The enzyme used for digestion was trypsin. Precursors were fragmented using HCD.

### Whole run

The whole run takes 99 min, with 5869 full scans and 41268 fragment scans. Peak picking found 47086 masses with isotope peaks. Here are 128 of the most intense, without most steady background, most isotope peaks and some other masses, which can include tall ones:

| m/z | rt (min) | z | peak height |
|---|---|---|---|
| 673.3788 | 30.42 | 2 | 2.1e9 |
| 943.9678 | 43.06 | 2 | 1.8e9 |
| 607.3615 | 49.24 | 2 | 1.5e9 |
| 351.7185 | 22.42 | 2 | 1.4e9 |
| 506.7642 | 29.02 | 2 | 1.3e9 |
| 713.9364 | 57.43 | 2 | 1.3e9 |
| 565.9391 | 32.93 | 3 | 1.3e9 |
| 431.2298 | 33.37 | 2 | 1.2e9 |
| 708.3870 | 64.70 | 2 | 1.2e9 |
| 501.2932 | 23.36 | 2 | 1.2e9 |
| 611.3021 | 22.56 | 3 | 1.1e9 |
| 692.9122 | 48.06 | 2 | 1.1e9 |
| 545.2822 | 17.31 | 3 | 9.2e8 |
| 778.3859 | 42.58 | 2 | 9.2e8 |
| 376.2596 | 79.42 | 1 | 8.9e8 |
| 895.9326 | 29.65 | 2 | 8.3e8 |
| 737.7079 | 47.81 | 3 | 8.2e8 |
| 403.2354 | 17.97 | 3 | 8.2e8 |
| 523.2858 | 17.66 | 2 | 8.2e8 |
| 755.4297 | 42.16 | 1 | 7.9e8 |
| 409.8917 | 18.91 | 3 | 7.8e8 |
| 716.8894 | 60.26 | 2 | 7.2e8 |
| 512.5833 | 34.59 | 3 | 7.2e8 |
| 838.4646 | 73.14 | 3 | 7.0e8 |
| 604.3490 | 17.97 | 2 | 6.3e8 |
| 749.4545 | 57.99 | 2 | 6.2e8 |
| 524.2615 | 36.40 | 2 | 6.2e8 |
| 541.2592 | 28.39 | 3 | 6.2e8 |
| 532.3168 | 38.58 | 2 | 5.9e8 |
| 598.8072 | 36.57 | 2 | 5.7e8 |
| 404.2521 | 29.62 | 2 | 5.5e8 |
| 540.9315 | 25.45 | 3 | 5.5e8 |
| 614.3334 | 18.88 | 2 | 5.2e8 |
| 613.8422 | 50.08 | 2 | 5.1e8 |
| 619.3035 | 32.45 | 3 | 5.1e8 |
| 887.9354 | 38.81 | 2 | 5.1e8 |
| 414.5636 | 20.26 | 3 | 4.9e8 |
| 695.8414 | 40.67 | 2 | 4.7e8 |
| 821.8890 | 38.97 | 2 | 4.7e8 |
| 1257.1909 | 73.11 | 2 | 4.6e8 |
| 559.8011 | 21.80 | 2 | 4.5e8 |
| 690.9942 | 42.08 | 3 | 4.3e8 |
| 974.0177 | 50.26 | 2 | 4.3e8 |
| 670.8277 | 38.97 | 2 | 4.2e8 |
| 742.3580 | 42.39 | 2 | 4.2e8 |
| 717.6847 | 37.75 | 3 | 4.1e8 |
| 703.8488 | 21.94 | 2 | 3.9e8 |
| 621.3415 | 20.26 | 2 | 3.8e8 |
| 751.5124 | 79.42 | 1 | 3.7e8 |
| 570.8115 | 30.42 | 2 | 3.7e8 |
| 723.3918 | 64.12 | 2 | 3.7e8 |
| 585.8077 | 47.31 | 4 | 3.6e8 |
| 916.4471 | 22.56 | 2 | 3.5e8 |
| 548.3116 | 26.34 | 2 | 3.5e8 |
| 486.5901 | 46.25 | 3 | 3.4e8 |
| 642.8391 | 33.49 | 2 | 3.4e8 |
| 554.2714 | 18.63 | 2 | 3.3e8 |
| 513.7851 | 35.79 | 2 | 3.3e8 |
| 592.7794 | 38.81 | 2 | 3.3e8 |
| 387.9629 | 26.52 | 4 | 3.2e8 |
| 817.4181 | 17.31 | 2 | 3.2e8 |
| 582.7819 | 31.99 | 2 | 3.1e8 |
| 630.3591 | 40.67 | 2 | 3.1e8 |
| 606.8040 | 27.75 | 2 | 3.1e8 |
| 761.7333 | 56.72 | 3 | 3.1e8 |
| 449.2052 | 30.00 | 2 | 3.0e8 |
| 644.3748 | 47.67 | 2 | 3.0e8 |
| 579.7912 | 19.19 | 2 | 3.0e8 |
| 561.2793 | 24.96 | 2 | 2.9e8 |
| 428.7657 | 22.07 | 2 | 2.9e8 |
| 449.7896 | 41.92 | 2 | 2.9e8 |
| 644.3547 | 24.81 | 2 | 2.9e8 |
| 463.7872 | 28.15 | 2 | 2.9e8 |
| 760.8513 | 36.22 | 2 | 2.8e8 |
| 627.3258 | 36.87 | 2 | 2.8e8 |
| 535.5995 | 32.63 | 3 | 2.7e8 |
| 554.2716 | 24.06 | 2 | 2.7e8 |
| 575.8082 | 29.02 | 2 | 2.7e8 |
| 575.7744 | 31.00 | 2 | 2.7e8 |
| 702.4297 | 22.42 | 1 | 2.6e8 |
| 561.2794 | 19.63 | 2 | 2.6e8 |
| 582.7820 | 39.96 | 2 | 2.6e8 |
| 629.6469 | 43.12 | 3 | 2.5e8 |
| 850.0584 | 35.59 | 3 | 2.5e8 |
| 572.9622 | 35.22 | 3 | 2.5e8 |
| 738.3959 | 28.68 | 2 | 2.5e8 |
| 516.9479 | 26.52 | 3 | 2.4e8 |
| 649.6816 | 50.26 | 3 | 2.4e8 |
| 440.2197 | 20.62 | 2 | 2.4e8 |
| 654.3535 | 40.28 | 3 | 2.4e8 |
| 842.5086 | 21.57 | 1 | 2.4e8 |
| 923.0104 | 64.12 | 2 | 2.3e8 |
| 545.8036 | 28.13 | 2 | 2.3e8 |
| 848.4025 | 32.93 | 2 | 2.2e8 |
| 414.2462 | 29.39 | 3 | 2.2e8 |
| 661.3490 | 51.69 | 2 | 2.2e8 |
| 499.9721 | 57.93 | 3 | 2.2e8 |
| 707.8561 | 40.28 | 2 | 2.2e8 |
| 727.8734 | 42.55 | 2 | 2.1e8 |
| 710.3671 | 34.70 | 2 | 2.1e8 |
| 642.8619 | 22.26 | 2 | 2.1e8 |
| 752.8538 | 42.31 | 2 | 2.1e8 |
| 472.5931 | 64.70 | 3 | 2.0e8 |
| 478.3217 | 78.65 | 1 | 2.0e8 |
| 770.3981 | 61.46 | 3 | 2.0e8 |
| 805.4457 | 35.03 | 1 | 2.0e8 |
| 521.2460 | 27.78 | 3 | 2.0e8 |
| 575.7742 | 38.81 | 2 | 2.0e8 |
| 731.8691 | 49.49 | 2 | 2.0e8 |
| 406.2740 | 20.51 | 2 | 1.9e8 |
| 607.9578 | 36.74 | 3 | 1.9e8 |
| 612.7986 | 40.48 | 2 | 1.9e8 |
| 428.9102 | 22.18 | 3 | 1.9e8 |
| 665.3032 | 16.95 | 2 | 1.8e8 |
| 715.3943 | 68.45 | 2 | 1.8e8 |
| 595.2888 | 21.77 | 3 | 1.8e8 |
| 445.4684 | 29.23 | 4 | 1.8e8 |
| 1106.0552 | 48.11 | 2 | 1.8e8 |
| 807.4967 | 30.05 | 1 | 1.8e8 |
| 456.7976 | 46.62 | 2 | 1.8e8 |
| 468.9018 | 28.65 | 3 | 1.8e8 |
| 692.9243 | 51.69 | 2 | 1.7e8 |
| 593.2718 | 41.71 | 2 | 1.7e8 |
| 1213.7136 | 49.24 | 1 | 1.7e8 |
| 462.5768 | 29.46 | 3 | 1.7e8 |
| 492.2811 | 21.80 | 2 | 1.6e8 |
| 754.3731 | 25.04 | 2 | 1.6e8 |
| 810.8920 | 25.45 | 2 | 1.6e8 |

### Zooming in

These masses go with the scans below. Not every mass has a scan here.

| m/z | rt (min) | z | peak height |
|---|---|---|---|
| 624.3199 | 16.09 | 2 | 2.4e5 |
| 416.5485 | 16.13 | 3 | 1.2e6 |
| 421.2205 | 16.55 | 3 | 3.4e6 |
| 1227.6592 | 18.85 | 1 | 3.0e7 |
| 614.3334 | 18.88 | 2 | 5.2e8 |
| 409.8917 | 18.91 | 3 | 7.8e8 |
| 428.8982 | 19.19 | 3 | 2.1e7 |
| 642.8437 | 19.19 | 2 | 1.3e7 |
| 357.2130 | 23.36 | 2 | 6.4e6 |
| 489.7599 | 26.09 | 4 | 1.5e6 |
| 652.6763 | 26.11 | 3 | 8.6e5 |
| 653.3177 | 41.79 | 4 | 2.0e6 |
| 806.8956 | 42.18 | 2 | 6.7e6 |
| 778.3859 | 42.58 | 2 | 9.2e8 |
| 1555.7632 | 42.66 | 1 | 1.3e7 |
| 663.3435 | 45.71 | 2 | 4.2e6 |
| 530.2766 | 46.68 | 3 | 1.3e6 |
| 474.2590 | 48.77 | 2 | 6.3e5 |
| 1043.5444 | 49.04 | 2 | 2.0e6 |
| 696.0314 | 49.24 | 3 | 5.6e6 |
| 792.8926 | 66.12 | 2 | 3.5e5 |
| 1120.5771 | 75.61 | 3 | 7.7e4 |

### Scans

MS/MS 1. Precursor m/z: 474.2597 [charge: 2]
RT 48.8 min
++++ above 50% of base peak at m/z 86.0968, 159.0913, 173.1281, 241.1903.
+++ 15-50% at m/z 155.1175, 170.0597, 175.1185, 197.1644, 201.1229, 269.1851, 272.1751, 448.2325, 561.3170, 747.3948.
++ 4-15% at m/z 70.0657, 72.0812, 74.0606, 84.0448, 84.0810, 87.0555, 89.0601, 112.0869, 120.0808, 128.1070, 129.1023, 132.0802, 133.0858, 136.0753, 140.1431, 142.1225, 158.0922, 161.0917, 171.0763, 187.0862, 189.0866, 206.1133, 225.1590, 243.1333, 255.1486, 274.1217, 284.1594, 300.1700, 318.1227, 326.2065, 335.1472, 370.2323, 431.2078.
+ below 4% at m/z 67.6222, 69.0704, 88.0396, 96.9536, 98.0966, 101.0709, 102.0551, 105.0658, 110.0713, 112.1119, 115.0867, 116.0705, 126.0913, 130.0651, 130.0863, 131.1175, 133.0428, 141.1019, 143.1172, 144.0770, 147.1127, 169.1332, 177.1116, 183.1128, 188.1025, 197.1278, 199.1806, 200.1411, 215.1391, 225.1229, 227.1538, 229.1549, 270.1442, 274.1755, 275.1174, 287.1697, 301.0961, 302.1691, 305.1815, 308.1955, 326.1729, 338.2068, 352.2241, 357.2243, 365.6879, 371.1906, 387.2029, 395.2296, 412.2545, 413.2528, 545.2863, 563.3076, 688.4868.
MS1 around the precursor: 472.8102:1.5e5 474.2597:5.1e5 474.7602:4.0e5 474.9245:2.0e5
Potential peptides:
1) LSWILC(+57.02)R	60%
Annotated peaks:
mz,ion
86.0968,imm. L/I
112.0869,imm. R-NH3
133.0428,imm. C(cam)
158.0922,y1-NH3
159.0913,imm. W
173.1281,a2
175.1185,y1
183.1128,b2-H2O
201.1229,b2
272.1751,int. WI-CO
274.1217,int. LC(+57.02)
300.1700,int. WI
318.1227,y2-NH3
335.1472,y2
365.6879,y5-NH3++
387.2029,b3
413.2528,int. WIL
431.2078,y3-NH3
448.2325,y3
561.3170,y4
747.3948,y5

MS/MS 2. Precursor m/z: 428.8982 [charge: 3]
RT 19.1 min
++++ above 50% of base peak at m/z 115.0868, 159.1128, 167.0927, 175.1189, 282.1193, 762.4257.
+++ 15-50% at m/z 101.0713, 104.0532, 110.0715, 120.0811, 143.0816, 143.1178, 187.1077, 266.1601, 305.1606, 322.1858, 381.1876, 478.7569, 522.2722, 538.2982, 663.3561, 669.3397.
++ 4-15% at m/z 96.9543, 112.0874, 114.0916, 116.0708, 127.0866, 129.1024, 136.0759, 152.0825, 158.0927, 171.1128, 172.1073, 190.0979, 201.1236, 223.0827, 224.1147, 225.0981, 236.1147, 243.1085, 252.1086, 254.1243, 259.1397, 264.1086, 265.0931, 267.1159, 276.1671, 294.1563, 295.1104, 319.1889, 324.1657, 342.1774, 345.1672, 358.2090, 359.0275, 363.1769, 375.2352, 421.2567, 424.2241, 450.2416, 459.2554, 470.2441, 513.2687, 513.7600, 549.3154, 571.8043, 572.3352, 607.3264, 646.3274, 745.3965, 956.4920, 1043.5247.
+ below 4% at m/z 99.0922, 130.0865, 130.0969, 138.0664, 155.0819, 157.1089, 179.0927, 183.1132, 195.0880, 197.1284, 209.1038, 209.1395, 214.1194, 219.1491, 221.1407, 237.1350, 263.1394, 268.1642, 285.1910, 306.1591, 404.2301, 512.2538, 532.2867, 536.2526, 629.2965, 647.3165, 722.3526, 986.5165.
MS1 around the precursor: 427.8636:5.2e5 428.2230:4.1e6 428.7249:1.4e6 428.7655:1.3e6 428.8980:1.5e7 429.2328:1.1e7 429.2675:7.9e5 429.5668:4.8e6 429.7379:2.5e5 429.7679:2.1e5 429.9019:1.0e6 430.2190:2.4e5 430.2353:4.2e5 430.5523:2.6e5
Potential peptides:
1) AAVSH(+57.02)VNQVFR	75%
Annotated peaks:
mz,ion
101.0713,imm. Q
110.0715,imm. H
112.0874,imm. R-NH3
115.0868,a2
120.0811,imm. F
143.0816,b2
143.1178,int. AV-CO
157.1089,y1-H2O
158.0927,y1-NH3
159.1128,int. VS-CO
171.1128,int. AV
175.1189,y1
187.1077,int. VS
214.1194,int. VN
243.1085,int. NQ
254.1243,int. SH(+57.02)-CO
264.1086,int. SH(+57.02)-H2O
266.1601,int. H(+57.02)V-CO
282.1193,int. SH(+57.02)
294.1563,int. H(+57.02)V
305.1606,y2-NH3
322.1858,y2
342.1774,int. VNQ
363.1769,int. VSH(+57.02)-H2O
381.1876,int. VSH(+57.02)
404.2301,y3-NH3
421.2567,y3
470.2441,y7-NH3++
478.7569,y7++
513.2687,y8-H2O++
513.7600,y8-NH3++
522.2722,y8++
532.2867,y4-NH3
549.3154,y4
571.8043,y9++
607.3264,y10++
646.3274,y5-NH3
663.3561,y5
745.3965,y6-NH3
762.4257,y6

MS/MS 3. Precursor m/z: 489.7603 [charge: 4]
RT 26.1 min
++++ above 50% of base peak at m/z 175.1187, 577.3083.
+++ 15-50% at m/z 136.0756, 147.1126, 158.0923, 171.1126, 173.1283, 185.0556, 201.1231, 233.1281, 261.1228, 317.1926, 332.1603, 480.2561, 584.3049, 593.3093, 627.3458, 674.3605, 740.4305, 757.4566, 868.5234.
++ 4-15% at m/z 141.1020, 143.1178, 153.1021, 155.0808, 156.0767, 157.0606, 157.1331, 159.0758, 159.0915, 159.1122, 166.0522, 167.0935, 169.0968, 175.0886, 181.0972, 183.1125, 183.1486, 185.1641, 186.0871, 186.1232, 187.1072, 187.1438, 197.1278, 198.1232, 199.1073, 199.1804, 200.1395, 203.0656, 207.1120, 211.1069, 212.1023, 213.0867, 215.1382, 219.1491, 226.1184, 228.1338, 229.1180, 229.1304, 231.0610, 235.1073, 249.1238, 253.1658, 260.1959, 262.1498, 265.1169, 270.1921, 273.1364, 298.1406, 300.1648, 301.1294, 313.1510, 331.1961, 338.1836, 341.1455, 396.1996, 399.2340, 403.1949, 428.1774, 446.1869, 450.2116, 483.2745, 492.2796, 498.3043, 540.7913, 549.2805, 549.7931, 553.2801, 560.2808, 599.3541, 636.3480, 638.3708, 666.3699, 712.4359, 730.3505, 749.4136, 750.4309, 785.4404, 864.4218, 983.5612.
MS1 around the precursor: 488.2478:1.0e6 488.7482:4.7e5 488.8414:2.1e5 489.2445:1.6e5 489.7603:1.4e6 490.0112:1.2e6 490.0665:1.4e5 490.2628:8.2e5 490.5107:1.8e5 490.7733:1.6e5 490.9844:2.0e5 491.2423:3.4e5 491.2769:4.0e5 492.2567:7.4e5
Potential peptides:
1) LREVELKN(+0.98)DSPPPYAAR	98%
Annotated peaks:
mz,ion
136.0756,imm. Y
158.0923,y1-NH3
175.1187,y1
185.0556,int. DS-H2O
201.1231,int. EV-CO
203.0656,int. DS
207.1120,int. YA-CO
211.1069,int. EV-H2O
229.1180,int. EV
229.1304,y2-NH3
231.0610,int. N(+0.98)D
233.1281,int. PY-CO
235.1073,int. YA
253.1658,b2-NH3
261.1228,int. PY
270.1921,b2
300.1648,y3-NH3
317.1926,y3
332.1603,int. PYA
399.2340,b3
403.1949,int. PYAA
446.1869,int. KN(+0.98)DS
480.2561,y4
483.2745,b8-H2O++
492.2796,b8++
498.3043,b4
540.7913,b9-H2O++
549.7931,b9++
560.2808,y5-NH3
577.3083,y5
584.3049,b10-H2O++
593.3093,b10++
599.3541,a5
627.3458,b5
674.3605,y6
712.4359,a6
740.4305,b6
868.5234,b7

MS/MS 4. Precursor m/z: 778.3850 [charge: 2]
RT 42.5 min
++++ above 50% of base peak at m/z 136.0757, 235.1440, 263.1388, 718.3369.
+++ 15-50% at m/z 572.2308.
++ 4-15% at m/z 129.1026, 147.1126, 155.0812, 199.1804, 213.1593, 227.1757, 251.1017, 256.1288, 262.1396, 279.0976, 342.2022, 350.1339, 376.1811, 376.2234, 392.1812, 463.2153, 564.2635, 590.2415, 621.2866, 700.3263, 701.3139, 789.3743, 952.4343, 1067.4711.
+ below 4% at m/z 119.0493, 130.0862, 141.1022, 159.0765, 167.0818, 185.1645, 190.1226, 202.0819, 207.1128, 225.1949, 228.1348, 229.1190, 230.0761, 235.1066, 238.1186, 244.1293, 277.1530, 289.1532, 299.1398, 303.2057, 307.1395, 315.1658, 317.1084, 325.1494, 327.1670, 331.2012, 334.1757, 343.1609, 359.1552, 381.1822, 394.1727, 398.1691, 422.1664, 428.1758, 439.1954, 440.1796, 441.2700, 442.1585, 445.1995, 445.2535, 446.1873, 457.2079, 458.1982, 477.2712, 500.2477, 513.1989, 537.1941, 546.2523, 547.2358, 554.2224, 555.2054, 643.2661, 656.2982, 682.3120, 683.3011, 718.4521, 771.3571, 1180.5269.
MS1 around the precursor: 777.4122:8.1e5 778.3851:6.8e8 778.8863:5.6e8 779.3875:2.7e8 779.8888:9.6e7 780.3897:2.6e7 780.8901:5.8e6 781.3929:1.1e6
Potential peptides:
1) YVLLDYAPGTSNDK	99%
Annotated peaks:
mz,ion
129.1026,y1-H2O
130.0862,y1-NH3
136.0757,imm. Y
147.1126,y1
155.0812,int. PG
159.0765,int. GT
185.1645,int. VL-CO
199.1804,int. LL-CO
202.0819,int. SN
207.1128,int. YA-CO
213.1593,int. VL
227.1757,int. LL
229.1190,int. LD
230.0761,int. ND
235.1066,int. YA
235.1440,a2
238.1186,int. PGT-H2O
244.1293,y2-H2O
251.1017,int. DY-CO
256.1288,int. PGT
262.1396,y2
263.1388,b2
279.0976,int. DY
317.1084,int. SND
327.1670,int. APGT
342.2022,int. LLD
343.1609,int. PGTS
350.1339,int. DYA
359.1552,y3-NH3
376.1811,y3
376.2234,b3
392.1812,int. LDY
441.2700,int. VLLD
445.1995,y4-H2O
446.1873,y4-NH3
457.2079,int. PGTSN
463.2153,y4
546.2523,y5-H2O
547.2358,y5-NH3
564.2635,y5
572.2308,int. PGTSND
621.2866,y6
700.3263,y7-H2O
701.3139,y7-NH3
718.3369,y7
771.3571,y8-H2O
789.3743,y8
952.4343,y9
1067.4711,y10

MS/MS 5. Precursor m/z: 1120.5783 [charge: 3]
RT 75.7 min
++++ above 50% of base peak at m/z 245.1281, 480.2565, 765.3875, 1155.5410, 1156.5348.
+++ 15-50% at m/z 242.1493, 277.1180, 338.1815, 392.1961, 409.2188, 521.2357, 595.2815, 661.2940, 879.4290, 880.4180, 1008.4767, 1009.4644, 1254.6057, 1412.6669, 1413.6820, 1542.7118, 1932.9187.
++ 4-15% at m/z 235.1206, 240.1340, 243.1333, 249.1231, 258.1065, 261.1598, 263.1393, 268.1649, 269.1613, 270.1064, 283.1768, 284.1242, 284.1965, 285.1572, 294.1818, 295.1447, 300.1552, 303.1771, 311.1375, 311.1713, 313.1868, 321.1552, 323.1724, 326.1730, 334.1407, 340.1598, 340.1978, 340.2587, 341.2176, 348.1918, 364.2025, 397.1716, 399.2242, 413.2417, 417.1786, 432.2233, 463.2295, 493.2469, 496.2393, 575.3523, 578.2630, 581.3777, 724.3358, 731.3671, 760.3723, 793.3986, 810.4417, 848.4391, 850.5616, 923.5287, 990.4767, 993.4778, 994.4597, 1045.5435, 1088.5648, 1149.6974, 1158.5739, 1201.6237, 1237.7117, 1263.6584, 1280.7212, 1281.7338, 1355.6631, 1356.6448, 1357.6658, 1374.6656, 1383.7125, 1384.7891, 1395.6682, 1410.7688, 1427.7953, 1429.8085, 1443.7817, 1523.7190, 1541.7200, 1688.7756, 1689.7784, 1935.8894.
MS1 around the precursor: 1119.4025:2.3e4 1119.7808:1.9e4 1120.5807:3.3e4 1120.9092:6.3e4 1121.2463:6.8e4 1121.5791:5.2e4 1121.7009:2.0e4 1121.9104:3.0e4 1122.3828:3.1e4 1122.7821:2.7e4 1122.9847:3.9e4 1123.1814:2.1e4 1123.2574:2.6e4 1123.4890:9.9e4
Potential peptides:
1) IILGPK(+100.02)KIADMFPFFEGTVFENGIDAAYR	50%
2) IILGPKK(+100.02)IADMFPFFEGTVFENGIDAAYR	40%
Annotated peaks for the leading candidate:
mz,ion
245.1281,int. FP
249.1231,int. FE-CO
258.1065,int. DAA
268.1649,int. LGP
277.1180,int. FE
284.1965,int. ILG
285.1572,int. NGI
295.1447,int. FF
300.1552,int. IAD
321.1552,y2-NH3
326.1730,int. PK(+100.02)
334.1407,int. FEG
338.1815,y2
340.2587,b3
348.1918,int. TVF
392.1961,y3-NH3
409.2188,y3
463.2295,y4-NH3
480.2565,y4
521.2357,int. PFFE
575.3523,b10++
578.2630,y5-NH3
595.2815,y5
765.3875,y7
879.4290,y8
1008.4767,y9
1149.6974,b10
1155.5410,y10
1156.5348,y10 iso1
1254.6057,y11
1280.7212,b11
1281.7338,b11 iso1
1355.6631,y12
1410.7688,b12-NH3
1412.6669,y13
1413.6820,y13 iso1
1427.7953,b12
1523.7190,y14-H2O
1541.7200,y14
1542.7118,y14 iso1
1688.7756,y15
1689.7784,y15 iso1
1932.9187,y17

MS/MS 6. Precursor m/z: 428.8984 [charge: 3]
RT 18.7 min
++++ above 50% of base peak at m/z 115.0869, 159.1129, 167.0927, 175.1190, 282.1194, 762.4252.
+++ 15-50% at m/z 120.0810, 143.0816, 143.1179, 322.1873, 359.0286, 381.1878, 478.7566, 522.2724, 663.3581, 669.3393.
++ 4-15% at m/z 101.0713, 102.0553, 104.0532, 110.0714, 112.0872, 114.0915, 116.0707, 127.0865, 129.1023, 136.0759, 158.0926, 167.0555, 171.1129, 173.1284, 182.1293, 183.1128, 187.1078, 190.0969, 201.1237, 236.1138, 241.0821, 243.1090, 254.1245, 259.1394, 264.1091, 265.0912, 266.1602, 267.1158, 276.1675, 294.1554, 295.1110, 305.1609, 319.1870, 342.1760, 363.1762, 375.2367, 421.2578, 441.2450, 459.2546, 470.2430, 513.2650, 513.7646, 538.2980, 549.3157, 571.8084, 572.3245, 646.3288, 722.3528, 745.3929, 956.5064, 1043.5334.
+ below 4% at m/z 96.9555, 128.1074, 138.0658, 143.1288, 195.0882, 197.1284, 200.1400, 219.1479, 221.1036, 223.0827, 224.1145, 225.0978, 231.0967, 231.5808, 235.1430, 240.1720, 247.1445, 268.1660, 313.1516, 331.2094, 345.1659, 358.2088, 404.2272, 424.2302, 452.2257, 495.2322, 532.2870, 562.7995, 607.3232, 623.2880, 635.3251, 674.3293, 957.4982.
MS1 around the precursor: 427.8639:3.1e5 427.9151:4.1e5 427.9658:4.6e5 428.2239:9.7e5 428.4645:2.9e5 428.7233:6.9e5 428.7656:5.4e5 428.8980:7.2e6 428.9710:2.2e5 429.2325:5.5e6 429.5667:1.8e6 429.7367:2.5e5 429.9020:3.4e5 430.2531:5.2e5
Potential peptides:
1) AAVSH(+57.02)VNQVFR	90%
Annotated peaks:
mz,ion
101.0713,imm. Q
110.0714,imm. H
112.0872,imm. R-NH3
115.0869,a2
120.0810,imm. F
143.0816,b2
143.1179,int. AV-CO
158.0926,y1-NH3
159.1129,int. VS-CO
171.1129,int. AV
175.1190,y1
187.1078,int. VS
219.1479,int. VF-CO
243.1090,int. NQ
247.1445,int. VF
254.1245,int. SH(+57.02)-CO
264.1091,int. SH(+57.02)-H2O
266.1602,int. H(+57.02)V-CO
282.1194,int. SH(+57.02)
294.1554,int. H(+57.02)V
305.1609,y2-NH3
322.1873,y2
342.1760,int. VNQ
363.1762,int. VSH(+57.02)-H2O
381.1878,int. VSH(+57.02)
404.2272,y3-NH3
421.2578,y3
441.2450,int. VNQV
452.2257,int. AVSH(+57.02)
470.2430,y7-NH3++
478.7566,y7++
495.2322,int. SH(+57.02)VN
513.2650,y8-H2O++
513.7646,y8-NH3++
522.2724,y8++
532.2870,y4-NH3
549.3157,y4
562.7995,y9-H2O++
571.8084,y9++
607.3232,y10++
646.3288,y5-NH3
663.3581,y5
745.3929,y6-NH3
762.4252,y6
956.5064,y7
1043.5334,y8

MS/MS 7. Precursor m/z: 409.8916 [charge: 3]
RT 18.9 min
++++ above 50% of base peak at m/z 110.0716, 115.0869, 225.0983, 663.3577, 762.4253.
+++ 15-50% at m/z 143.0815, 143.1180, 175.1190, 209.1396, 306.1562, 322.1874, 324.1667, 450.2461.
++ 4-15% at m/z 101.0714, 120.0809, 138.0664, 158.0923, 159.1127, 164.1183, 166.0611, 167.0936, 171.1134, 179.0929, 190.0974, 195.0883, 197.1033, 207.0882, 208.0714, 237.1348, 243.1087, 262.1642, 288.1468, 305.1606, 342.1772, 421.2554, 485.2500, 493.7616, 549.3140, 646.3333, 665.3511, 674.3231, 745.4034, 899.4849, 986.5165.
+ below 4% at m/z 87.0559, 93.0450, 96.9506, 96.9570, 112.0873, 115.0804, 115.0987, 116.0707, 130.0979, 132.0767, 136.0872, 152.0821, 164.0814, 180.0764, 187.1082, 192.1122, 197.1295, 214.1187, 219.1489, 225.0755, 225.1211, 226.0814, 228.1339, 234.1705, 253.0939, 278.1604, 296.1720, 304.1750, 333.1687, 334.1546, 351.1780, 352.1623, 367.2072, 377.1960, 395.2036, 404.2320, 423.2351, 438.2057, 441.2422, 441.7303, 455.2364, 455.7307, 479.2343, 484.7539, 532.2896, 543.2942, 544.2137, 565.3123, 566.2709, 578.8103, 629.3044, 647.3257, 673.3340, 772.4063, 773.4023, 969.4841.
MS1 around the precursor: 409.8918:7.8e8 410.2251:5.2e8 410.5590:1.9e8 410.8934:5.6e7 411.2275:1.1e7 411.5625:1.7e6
Relative to scan 6, the neutral mass is about 57.02 Da lighter. Recurring here: that scan's b2, y1, y2, y3, y4, y5 and y6. Shifted by that mass, divided by the ion's charge: that scan's y7 to 899.4849, y7++ to 450.2461, y8 to 986.5165, y8++ to 493.7616, y9++ to 543.2942.
Potential peptides:
1) AAVSHVNQVFR	99%
Annotated peaks:
mz,ion
87.0559,imm. N
101.0714,imm. Q
110.0716,imm. H
112.0873,imm. R-NH3
115.0869,a2
120.0809,imm. F
143.0815,b2
143.1180,int. AV-CO
158.0923,y1-NH3
159.1127,int. VS-CO
171.1134,int. AV
175.1190,y1
187.1082,int. VS
197.1033,int. SH-CO
207.0882,int. SH-H2O
209.1396,int. HV-CO
214.1187,int. VN
225.0983,int. SH
228.1339,int. QV
237.1348,int. HV
243.1087,int. NQ
304.1750,y2-H2O
305.1606,y2-NH3
306.1562,int. VSH-H2O
322.1874,y2
324.1667,int. VSH
342.1772,int. VNQ
351.1780,int. HVN
395.2036,b8-H2O++
404.2320,y3-NH3
421.2554,y3
423.2351,int. VSHV
441.2422,int. VNQV
441.7303,y7-NH3++
450.2461,y7++
479.2343,int. HVNQ
484.7539,y8-H2O++
485.2500,y8-NH3++
493.7616,y8++
532.2896,y4-NH3
543.2942,y9++
549.3140,y4
565.3123,b6
578.8103,y10++
646.3333,y5-NH3
663.3577,y5
745.4034,y6-NH3
762.4253,y6
899.4849,y7
969.4841,y8-NH3
986.5165,y8

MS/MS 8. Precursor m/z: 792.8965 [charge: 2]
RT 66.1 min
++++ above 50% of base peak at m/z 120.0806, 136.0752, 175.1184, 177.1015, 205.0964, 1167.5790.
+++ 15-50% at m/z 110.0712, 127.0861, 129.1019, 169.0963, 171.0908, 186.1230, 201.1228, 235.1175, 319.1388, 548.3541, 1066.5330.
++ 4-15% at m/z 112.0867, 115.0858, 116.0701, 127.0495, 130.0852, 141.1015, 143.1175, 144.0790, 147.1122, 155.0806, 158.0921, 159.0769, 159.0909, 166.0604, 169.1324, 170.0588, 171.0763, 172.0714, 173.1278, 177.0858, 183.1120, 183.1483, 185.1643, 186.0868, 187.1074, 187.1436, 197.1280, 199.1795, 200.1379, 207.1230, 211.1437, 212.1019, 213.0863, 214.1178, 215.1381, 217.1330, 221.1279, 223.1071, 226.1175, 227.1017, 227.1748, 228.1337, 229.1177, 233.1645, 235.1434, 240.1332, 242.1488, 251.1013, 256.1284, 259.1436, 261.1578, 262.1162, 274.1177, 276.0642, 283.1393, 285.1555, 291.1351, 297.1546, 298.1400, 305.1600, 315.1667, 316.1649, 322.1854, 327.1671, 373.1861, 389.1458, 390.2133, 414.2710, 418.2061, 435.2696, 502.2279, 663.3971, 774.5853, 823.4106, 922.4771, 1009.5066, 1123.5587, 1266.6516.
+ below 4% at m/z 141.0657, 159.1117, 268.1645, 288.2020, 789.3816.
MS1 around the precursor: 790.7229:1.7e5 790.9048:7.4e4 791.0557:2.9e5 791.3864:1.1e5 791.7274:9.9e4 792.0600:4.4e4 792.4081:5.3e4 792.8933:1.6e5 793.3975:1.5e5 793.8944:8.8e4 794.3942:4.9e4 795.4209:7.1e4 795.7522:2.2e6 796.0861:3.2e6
Potential peptides:
1) GFNVTGSVC(+57.02)DLLFR	99%
Annotated peaks:
mz,ion
112.0867,imm. R-NH3
120.0806,imm. F
141.0657,int. TG-H2O
158.0921,y1-NH3
159.0769,int. TG
159.1117,int. SV-CO
169.0963,int. SV-H2O
173.1278,int. VT-CO
175.1184,y1
177.1015,a2
183.1120,int. VT-H2O
186.1230,int. NV-CO
187.1074,int. SV
199.1795,int. LL-CO
201.1228,int. VT
205.0964,b2
214.1178,int. NV
227.1748,int. LL
229.1177,int. DL
233.1645,int. LF-CO
261.1578,int. LF
262.1162,int. FN
276.0642,int. C(+57.02)D
297.1546,int. NVT-H2O
305.1600,y2-NH3
315.1667,int. NVT
319.1388,b3
322.1854,y2
389.1458,int. C(+57.02)DL
390.2133,a4
418.2061,b4
435.2696,y3
502.2279,b5-NH3
548.3541,y4
823.4106,y6
922.4771,y7
1009.5066,y8
1066.5330,y9
1167.5790,y10
1266.6516,y11

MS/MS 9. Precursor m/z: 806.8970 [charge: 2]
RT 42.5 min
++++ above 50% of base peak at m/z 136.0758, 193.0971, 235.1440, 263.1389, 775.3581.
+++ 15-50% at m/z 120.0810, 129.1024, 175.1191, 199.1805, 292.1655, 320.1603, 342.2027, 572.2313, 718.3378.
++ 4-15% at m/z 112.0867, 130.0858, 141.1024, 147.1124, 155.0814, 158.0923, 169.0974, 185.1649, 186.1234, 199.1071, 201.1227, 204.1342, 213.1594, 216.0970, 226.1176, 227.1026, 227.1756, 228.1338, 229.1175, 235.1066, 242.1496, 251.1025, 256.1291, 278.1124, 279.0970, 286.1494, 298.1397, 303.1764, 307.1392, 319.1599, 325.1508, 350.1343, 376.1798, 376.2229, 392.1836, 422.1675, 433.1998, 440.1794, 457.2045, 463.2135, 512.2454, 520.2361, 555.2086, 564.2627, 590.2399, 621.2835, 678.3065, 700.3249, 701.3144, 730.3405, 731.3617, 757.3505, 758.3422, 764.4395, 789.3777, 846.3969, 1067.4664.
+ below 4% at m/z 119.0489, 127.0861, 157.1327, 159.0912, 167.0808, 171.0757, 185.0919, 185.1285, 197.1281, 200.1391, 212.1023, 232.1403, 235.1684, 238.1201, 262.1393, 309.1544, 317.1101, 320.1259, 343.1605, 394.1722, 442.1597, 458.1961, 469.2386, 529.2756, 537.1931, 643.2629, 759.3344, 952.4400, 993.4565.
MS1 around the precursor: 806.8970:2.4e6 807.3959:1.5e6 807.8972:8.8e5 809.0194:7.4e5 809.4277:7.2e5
Potential peptides: unknown

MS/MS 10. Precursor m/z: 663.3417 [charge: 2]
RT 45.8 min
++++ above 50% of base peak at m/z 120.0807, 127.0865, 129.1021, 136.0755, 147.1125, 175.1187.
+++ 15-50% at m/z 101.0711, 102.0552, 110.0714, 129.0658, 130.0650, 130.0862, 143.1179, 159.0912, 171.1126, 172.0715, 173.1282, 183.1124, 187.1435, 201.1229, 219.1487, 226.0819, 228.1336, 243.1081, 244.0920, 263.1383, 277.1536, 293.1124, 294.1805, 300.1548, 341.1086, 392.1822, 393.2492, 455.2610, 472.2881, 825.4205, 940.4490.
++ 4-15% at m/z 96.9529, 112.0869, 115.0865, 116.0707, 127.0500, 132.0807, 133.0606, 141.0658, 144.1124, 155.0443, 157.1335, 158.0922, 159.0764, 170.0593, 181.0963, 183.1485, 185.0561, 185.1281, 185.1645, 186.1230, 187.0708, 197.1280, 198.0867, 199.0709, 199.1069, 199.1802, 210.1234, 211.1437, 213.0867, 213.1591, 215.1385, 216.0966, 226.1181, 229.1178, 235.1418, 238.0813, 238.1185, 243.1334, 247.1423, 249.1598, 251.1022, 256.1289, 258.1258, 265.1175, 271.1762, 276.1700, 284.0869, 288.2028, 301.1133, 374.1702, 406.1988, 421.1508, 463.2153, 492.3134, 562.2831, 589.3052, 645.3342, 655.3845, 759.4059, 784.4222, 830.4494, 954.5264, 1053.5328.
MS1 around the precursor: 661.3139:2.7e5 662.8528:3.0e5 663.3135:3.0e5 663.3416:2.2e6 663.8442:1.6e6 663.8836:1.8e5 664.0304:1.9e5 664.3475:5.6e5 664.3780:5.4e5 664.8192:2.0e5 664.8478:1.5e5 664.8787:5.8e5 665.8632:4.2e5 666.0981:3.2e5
Potential peptides:
1) AGNEGLEYVVFK	99%
Annotated peaks:
mz,ion
101.0711,a2
102.0552,imm. E
120.0807,imm. F
129.0658,b2
129.1021,y1-H2O
130.0862,y1-NH3
136.0755,imm. Y
147.1125,y1
226.0819,b3-NH3
243.1081,b3
276.1700,y2-H2O
277.1536,y2-NH3
294.1805,y2
300.1548,int. EGL
301.1133,int. GNE
374.1702,int. EYV-H2O
392.1822,int. EYV
393.2492,y3
406.1988,int. LEY
463.2153,int. GLEY
492.3134,y4
655.3845,y5
784.4222,y6
954.5264,y8

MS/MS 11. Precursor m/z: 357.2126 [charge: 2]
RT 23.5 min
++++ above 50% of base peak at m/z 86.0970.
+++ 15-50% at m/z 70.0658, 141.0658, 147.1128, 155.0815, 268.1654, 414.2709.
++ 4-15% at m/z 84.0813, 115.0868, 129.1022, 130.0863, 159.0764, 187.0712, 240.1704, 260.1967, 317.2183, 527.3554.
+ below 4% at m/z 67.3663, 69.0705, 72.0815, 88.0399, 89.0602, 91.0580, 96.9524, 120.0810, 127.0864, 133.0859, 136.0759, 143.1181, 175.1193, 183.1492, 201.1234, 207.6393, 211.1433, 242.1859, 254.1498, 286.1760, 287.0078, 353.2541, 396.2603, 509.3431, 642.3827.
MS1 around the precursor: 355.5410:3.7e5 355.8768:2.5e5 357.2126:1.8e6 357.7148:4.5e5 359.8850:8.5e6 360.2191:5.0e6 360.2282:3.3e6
Potential peptides:
1) ADLPGLK	50%
2) ADIPGLK	50%
Annotated peaks for the leading candidate:
mz,ion
70.0658,imm. P
84.0813,imm. K-NH3
86.0970,imm. L/I
88.0399,imm. D
127.0864,int. PG-CO
129.1022,y1-H2O
130.0863,y1-NH3
147.1128,y1
155.0815,int. PG
159.0764,a2
183.1492,int. LP-CO
187.0712,b2
207.6393,y4++
211.1433,int. LP
242.1859,y2-H2O
260.1967,y2
268.1654,int. LPG
317.2183,y3
396.2603,y4-H2O
414.2709,y4
527.3554,y5
642.3827,y6

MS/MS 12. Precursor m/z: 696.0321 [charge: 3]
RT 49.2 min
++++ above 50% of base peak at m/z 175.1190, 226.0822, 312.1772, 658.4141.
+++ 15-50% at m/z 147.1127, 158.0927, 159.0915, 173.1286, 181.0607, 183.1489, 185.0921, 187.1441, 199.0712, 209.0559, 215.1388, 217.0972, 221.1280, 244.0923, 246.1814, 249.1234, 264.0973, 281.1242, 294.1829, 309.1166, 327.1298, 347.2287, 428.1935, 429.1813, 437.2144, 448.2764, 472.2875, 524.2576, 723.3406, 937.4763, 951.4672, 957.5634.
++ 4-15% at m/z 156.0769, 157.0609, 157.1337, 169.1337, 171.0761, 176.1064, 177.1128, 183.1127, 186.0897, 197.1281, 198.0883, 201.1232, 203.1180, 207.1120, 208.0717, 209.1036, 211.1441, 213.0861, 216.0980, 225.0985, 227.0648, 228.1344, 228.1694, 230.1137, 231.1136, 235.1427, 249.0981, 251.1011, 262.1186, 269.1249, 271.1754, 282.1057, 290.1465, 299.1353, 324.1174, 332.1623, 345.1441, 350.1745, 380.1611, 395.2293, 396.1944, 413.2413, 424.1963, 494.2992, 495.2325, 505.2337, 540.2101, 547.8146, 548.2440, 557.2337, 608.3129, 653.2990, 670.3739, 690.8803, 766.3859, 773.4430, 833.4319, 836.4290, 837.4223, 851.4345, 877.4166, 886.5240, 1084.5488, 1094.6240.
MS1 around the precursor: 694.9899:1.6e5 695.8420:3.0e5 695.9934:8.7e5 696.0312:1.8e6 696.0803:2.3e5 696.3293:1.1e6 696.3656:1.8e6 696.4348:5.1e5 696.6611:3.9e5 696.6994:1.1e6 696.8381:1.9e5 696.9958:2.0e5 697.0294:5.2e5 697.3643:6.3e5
Potential peptides:
1) ENTFTLGTQHALDPLTTVK	99%
Annotated peaks:
mz,ion
147.1127,y1
216.0980,a2
226.0822,b2-H2O
227.0648,b2-NH3
228.1694,y2-H2O
244.0923,b2
246.1814,y2
327.1298,b3-H2O
332.1623,int. TFT-H2O
345.1441,b3
347.2287,y3
350.1745,int. TFT
413.2413,int. PLTT
424.1963,int. GTQH
437.2144,int. HALD
448.2764,y4
547.8146,y10++
658.4141,y6
690.8803,y13++
773.4430,y7
886.5240,y8
957.5634,y9
1094.6240,y10

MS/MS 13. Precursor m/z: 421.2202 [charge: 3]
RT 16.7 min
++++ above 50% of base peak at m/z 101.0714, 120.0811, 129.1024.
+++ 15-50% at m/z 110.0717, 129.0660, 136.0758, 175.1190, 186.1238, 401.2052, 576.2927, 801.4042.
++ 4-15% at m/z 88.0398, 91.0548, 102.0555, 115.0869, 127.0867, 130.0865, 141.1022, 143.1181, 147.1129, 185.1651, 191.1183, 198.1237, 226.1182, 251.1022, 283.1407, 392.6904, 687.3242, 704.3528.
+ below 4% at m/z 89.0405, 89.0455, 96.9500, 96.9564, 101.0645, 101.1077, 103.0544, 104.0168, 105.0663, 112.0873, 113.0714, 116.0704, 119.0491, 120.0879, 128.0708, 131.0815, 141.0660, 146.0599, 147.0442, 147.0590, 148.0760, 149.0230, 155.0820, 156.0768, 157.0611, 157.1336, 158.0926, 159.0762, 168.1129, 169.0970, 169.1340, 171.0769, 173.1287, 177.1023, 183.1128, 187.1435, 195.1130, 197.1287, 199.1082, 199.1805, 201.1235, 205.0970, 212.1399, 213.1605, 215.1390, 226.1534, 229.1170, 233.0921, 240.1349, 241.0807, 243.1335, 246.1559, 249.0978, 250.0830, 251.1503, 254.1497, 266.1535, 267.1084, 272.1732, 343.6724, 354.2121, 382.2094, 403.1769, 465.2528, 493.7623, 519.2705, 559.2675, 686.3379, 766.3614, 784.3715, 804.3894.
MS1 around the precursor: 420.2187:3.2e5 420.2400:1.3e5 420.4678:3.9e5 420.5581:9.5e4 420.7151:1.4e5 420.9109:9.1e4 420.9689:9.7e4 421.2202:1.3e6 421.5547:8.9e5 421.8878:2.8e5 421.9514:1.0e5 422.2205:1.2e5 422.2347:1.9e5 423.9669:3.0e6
Potential peptides:
1) GAFGKPQGVC(+71.04)AR	75%
Annotated peaks:
mz,ion
101.0714,a2
101.1077,imm. K
112.0873,imm. R-NH3
120.0811,imm. F
129.0660,b2
158.0926,y1-NH3
175.1190,y1
177.1023,int. FG-CO
186.1238,int. GK
198.1237,int. PQ-CO
205.0970,int. FG
226.1182,int. PQ
226.1534,int. KP
246.1559,y2
283.1407,int. PQG
354.2121,int. KPQ
382.2094,int. PQGV
392.6904,y7-NH3++
401.2052,y7++
403.1769,y3-NH3
465.2528,y8++
493.7623,y9++
519.2705,y4
559.2675,y5-NH3
576.2927,y5
687.3242,y6-NH3
704.3528,y6
784.3715,y7-NH3
801.4042,y7

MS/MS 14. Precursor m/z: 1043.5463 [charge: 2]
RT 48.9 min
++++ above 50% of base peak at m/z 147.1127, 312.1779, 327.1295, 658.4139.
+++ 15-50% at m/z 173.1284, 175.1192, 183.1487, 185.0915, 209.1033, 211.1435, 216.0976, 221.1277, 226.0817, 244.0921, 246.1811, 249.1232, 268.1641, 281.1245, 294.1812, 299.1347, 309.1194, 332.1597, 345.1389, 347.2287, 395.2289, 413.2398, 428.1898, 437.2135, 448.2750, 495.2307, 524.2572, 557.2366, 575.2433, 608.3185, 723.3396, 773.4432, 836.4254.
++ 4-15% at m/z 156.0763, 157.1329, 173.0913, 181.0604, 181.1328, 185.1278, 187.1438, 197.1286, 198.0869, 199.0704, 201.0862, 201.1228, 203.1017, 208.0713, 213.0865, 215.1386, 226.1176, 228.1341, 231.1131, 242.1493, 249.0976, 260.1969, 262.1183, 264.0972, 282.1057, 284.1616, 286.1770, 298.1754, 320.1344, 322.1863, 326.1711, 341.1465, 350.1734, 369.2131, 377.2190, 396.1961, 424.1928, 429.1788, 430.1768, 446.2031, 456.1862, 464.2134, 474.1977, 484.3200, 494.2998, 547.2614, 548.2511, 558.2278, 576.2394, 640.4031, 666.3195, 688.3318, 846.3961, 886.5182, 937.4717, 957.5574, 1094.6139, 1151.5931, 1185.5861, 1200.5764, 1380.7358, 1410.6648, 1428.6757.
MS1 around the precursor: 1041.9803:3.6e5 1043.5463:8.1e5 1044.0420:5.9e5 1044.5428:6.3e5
Same neutral mass as scan 12, in a different charge state and at about the same time. Shared peaks include that scan's y2, y3, y4, y6, y7, y8, y9 and y10.
Potential peptides:
1) ENTFTLGTQHALDPLTTVK	99%
Annotated peaks:
mz,ion
147.1127,y1
216.0976,a2
226.0817,b2-H2O
244.0921,b2
246.1811,y2
322.1863,int. HAL
326.1711,int. LDP
327.1295,b3-H2O
332.1597,int. TFT-H2O
345.1389,b3
347.2287,y3
350.1734,int. TFT
413.2398,int. PLTT
424.1928,int. GTQH
437.2135,int. HALD
448.2750,y4
464.2134,int. NTFT
474.1977,b4-H2O
575.2433,b5-H2O
640.4031,y6-H2O
658.4139,y6
688.3318,b6-H2O
773.4432,y7
846.3961,b8-H2O
886.5182,y8
957.5574,y9
1094.6139,y10
1200.5764,b11
1380.7358,y13
1410.6648,b13-H2O
1428.6757,b13

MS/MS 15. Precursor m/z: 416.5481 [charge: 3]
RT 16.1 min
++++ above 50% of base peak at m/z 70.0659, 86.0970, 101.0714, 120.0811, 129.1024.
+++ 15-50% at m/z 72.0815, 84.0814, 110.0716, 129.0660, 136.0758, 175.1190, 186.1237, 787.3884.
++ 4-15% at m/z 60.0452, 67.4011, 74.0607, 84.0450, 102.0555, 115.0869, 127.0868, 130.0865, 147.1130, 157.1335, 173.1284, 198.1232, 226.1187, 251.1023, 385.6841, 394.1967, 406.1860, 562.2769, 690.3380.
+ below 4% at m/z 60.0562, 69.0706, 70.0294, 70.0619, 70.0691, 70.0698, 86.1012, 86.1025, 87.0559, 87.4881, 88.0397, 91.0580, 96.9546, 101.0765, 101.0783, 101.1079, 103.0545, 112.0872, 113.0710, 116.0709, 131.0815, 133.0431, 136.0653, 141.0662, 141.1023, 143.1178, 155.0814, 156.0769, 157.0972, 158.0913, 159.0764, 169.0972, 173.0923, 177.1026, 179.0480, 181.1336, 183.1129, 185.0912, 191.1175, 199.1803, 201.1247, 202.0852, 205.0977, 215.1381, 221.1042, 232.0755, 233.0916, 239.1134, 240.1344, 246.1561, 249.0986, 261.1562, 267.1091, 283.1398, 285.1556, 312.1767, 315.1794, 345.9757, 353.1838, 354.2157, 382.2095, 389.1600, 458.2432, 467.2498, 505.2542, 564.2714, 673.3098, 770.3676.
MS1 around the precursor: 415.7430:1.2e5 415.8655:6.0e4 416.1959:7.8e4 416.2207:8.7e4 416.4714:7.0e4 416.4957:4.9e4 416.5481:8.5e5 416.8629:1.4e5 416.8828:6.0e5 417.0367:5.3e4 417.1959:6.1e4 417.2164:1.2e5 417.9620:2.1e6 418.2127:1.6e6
Potential peptides:
1) GAFGKPQGVC(+57.02)AR	99%
Annotated peaks:
mz,ion
70.0659,imm. P
72.0815,imm. V
84.0450,imm. Q-NH3
84.0814,imm. K-NH3
101.0714,a2
101.1079,imm. K
112.0872,imm. R-NH3
120.0811,imm. F
129.0660,b2
129.1024,int. GV-CO
133.0431,imm. C(cam)
157.0972,int. GV
158.0913,y1-NH3
175.1190,y1
177.1026,int. FG-CO
186.1237,int. GK
198.1232,int. PQ-CO
205.0977,int. FG
226.1187,int. PQ
232.0755,int. C(+57.02)A
246.1561,y2
283.1398,int. PQG
285.1556,int. QGV
354.2157,int. KPQ
382.2095,int. PQGV
385.6841,y7-NH3++
389.1600,y3-NH3
394.1967,y7++
406.1860,y3
458.2432,y8++
505.2542,y4
562.2769,y5
673.3098,y6-NH3
690.3380,y6
770.3676,y7-NH3
787.3884,y7

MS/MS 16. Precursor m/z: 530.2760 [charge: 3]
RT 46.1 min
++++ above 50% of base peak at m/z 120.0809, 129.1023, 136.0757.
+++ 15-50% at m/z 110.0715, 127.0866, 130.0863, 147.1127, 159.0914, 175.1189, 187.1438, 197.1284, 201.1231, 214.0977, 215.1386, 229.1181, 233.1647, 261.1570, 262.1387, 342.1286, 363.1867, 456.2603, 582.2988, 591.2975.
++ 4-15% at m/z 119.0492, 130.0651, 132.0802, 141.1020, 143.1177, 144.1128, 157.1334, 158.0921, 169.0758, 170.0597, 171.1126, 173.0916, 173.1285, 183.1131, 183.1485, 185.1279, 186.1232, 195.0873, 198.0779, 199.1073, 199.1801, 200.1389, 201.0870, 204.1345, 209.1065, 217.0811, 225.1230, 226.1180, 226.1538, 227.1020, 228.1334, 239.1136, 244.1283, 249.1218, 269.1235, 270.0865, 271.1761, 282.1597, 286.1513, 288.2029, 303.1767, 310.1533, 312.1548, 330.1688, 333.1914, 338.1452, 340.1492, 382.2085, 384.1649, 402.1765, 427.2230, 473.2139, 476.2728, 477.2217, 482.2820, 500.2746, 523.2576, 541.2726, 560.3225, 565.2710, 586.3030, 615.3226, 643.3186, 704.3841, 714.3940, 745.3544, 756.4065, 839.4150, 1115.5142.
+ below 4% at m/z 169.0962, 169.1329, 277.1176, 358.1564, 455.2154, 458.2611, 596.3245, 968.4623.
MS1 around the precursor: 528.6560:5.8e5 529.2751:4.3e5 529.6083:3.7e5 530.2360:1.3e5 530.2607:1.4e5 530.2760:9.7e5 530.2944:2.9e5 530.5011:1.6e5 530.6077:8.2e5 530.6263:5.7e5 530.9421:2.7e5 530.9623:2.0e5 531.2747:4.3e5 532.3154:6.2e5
Potential peptides:
1) YTHALGLELDLTDK	80%
2) YTHALGLELDLSEK	10%
Annotated peaks for the leading candidate:
mz,ion
110.0715,imm. H
129.1023,y1-H2O
130.0863,y1-NH3
136.0757,imm. Y
147.1127,y1
173.0916,y3-H2O++
244.1283,y2-H2O
262.1387,y2
310.1533,int. THA
363.1867,y3
384.1649,b3-H2O
402.1765,b3
458.2611,y4-H2O
473.2139,b4
476.2728,y4
586.3030,b5
591.2975,y5
615.3226,a6
643.3186,b6
704.3841,y6
756.4065,b7

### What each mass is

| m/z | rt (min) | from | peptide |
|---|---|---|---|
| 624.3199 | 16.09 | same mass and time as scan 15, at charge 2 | GAFGKPQGVC(+57.02)AR |
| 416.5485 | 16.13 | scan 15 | GAFGKPQGVC(+57.02)AR |
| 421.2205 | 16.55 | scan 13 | GAFGKPQGVC(+71.04)AR (uncertain) |
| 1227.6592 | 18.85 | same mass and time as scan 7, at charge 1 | AAVSHVNQVFR |
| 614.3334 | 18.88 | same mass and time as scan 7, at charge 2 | AAVSHVNQVFR |
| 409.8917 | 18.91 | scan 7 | AAVSHVNQVFR |
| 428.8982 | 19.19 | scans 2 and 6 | AAVSH(+57.02)VNQVFR |
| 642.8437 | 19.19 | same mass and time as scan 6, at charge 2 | AAVSH(+57.02)VNQVFR |
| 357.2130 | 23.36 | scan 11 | ADLPGLK (I or L uncertain) |
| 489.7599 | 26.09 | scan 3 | LREVELKN(+0.98)DSPPPYAAR |
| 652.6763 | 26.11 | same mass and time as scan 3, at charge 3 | LREVELKN(+0.98)DSPPPYAAR |
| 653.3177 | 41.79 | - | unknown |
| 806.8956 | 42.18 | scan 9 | unknown |
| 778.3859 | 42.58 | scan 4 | YVLLDYAPGTSNDK |
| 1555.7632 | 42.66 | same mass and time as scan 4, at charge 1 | YVLLDYAPGTSNDK |
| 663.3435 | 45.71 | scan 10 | AGNEGLEYVVFK |
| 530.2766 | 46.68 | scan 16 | YTHALGLELDLTDK (uncertain) |
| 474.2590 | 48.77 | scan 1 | LSWILC(+57.02)R (uncertain) |
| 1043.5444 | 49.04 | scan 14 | ENTFTLGTQHALDPLTTVK |
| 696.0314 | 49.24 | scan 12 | ENTFTLGTQHALDPLTTVK |
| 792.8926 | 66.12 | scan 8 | GFNVTGSVC(+57.02)DLLFR |
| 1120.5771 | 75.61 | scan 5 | IILGPK(+100.02)KIADMFPFFEGTVFENGIDAAYR (site uncertain) |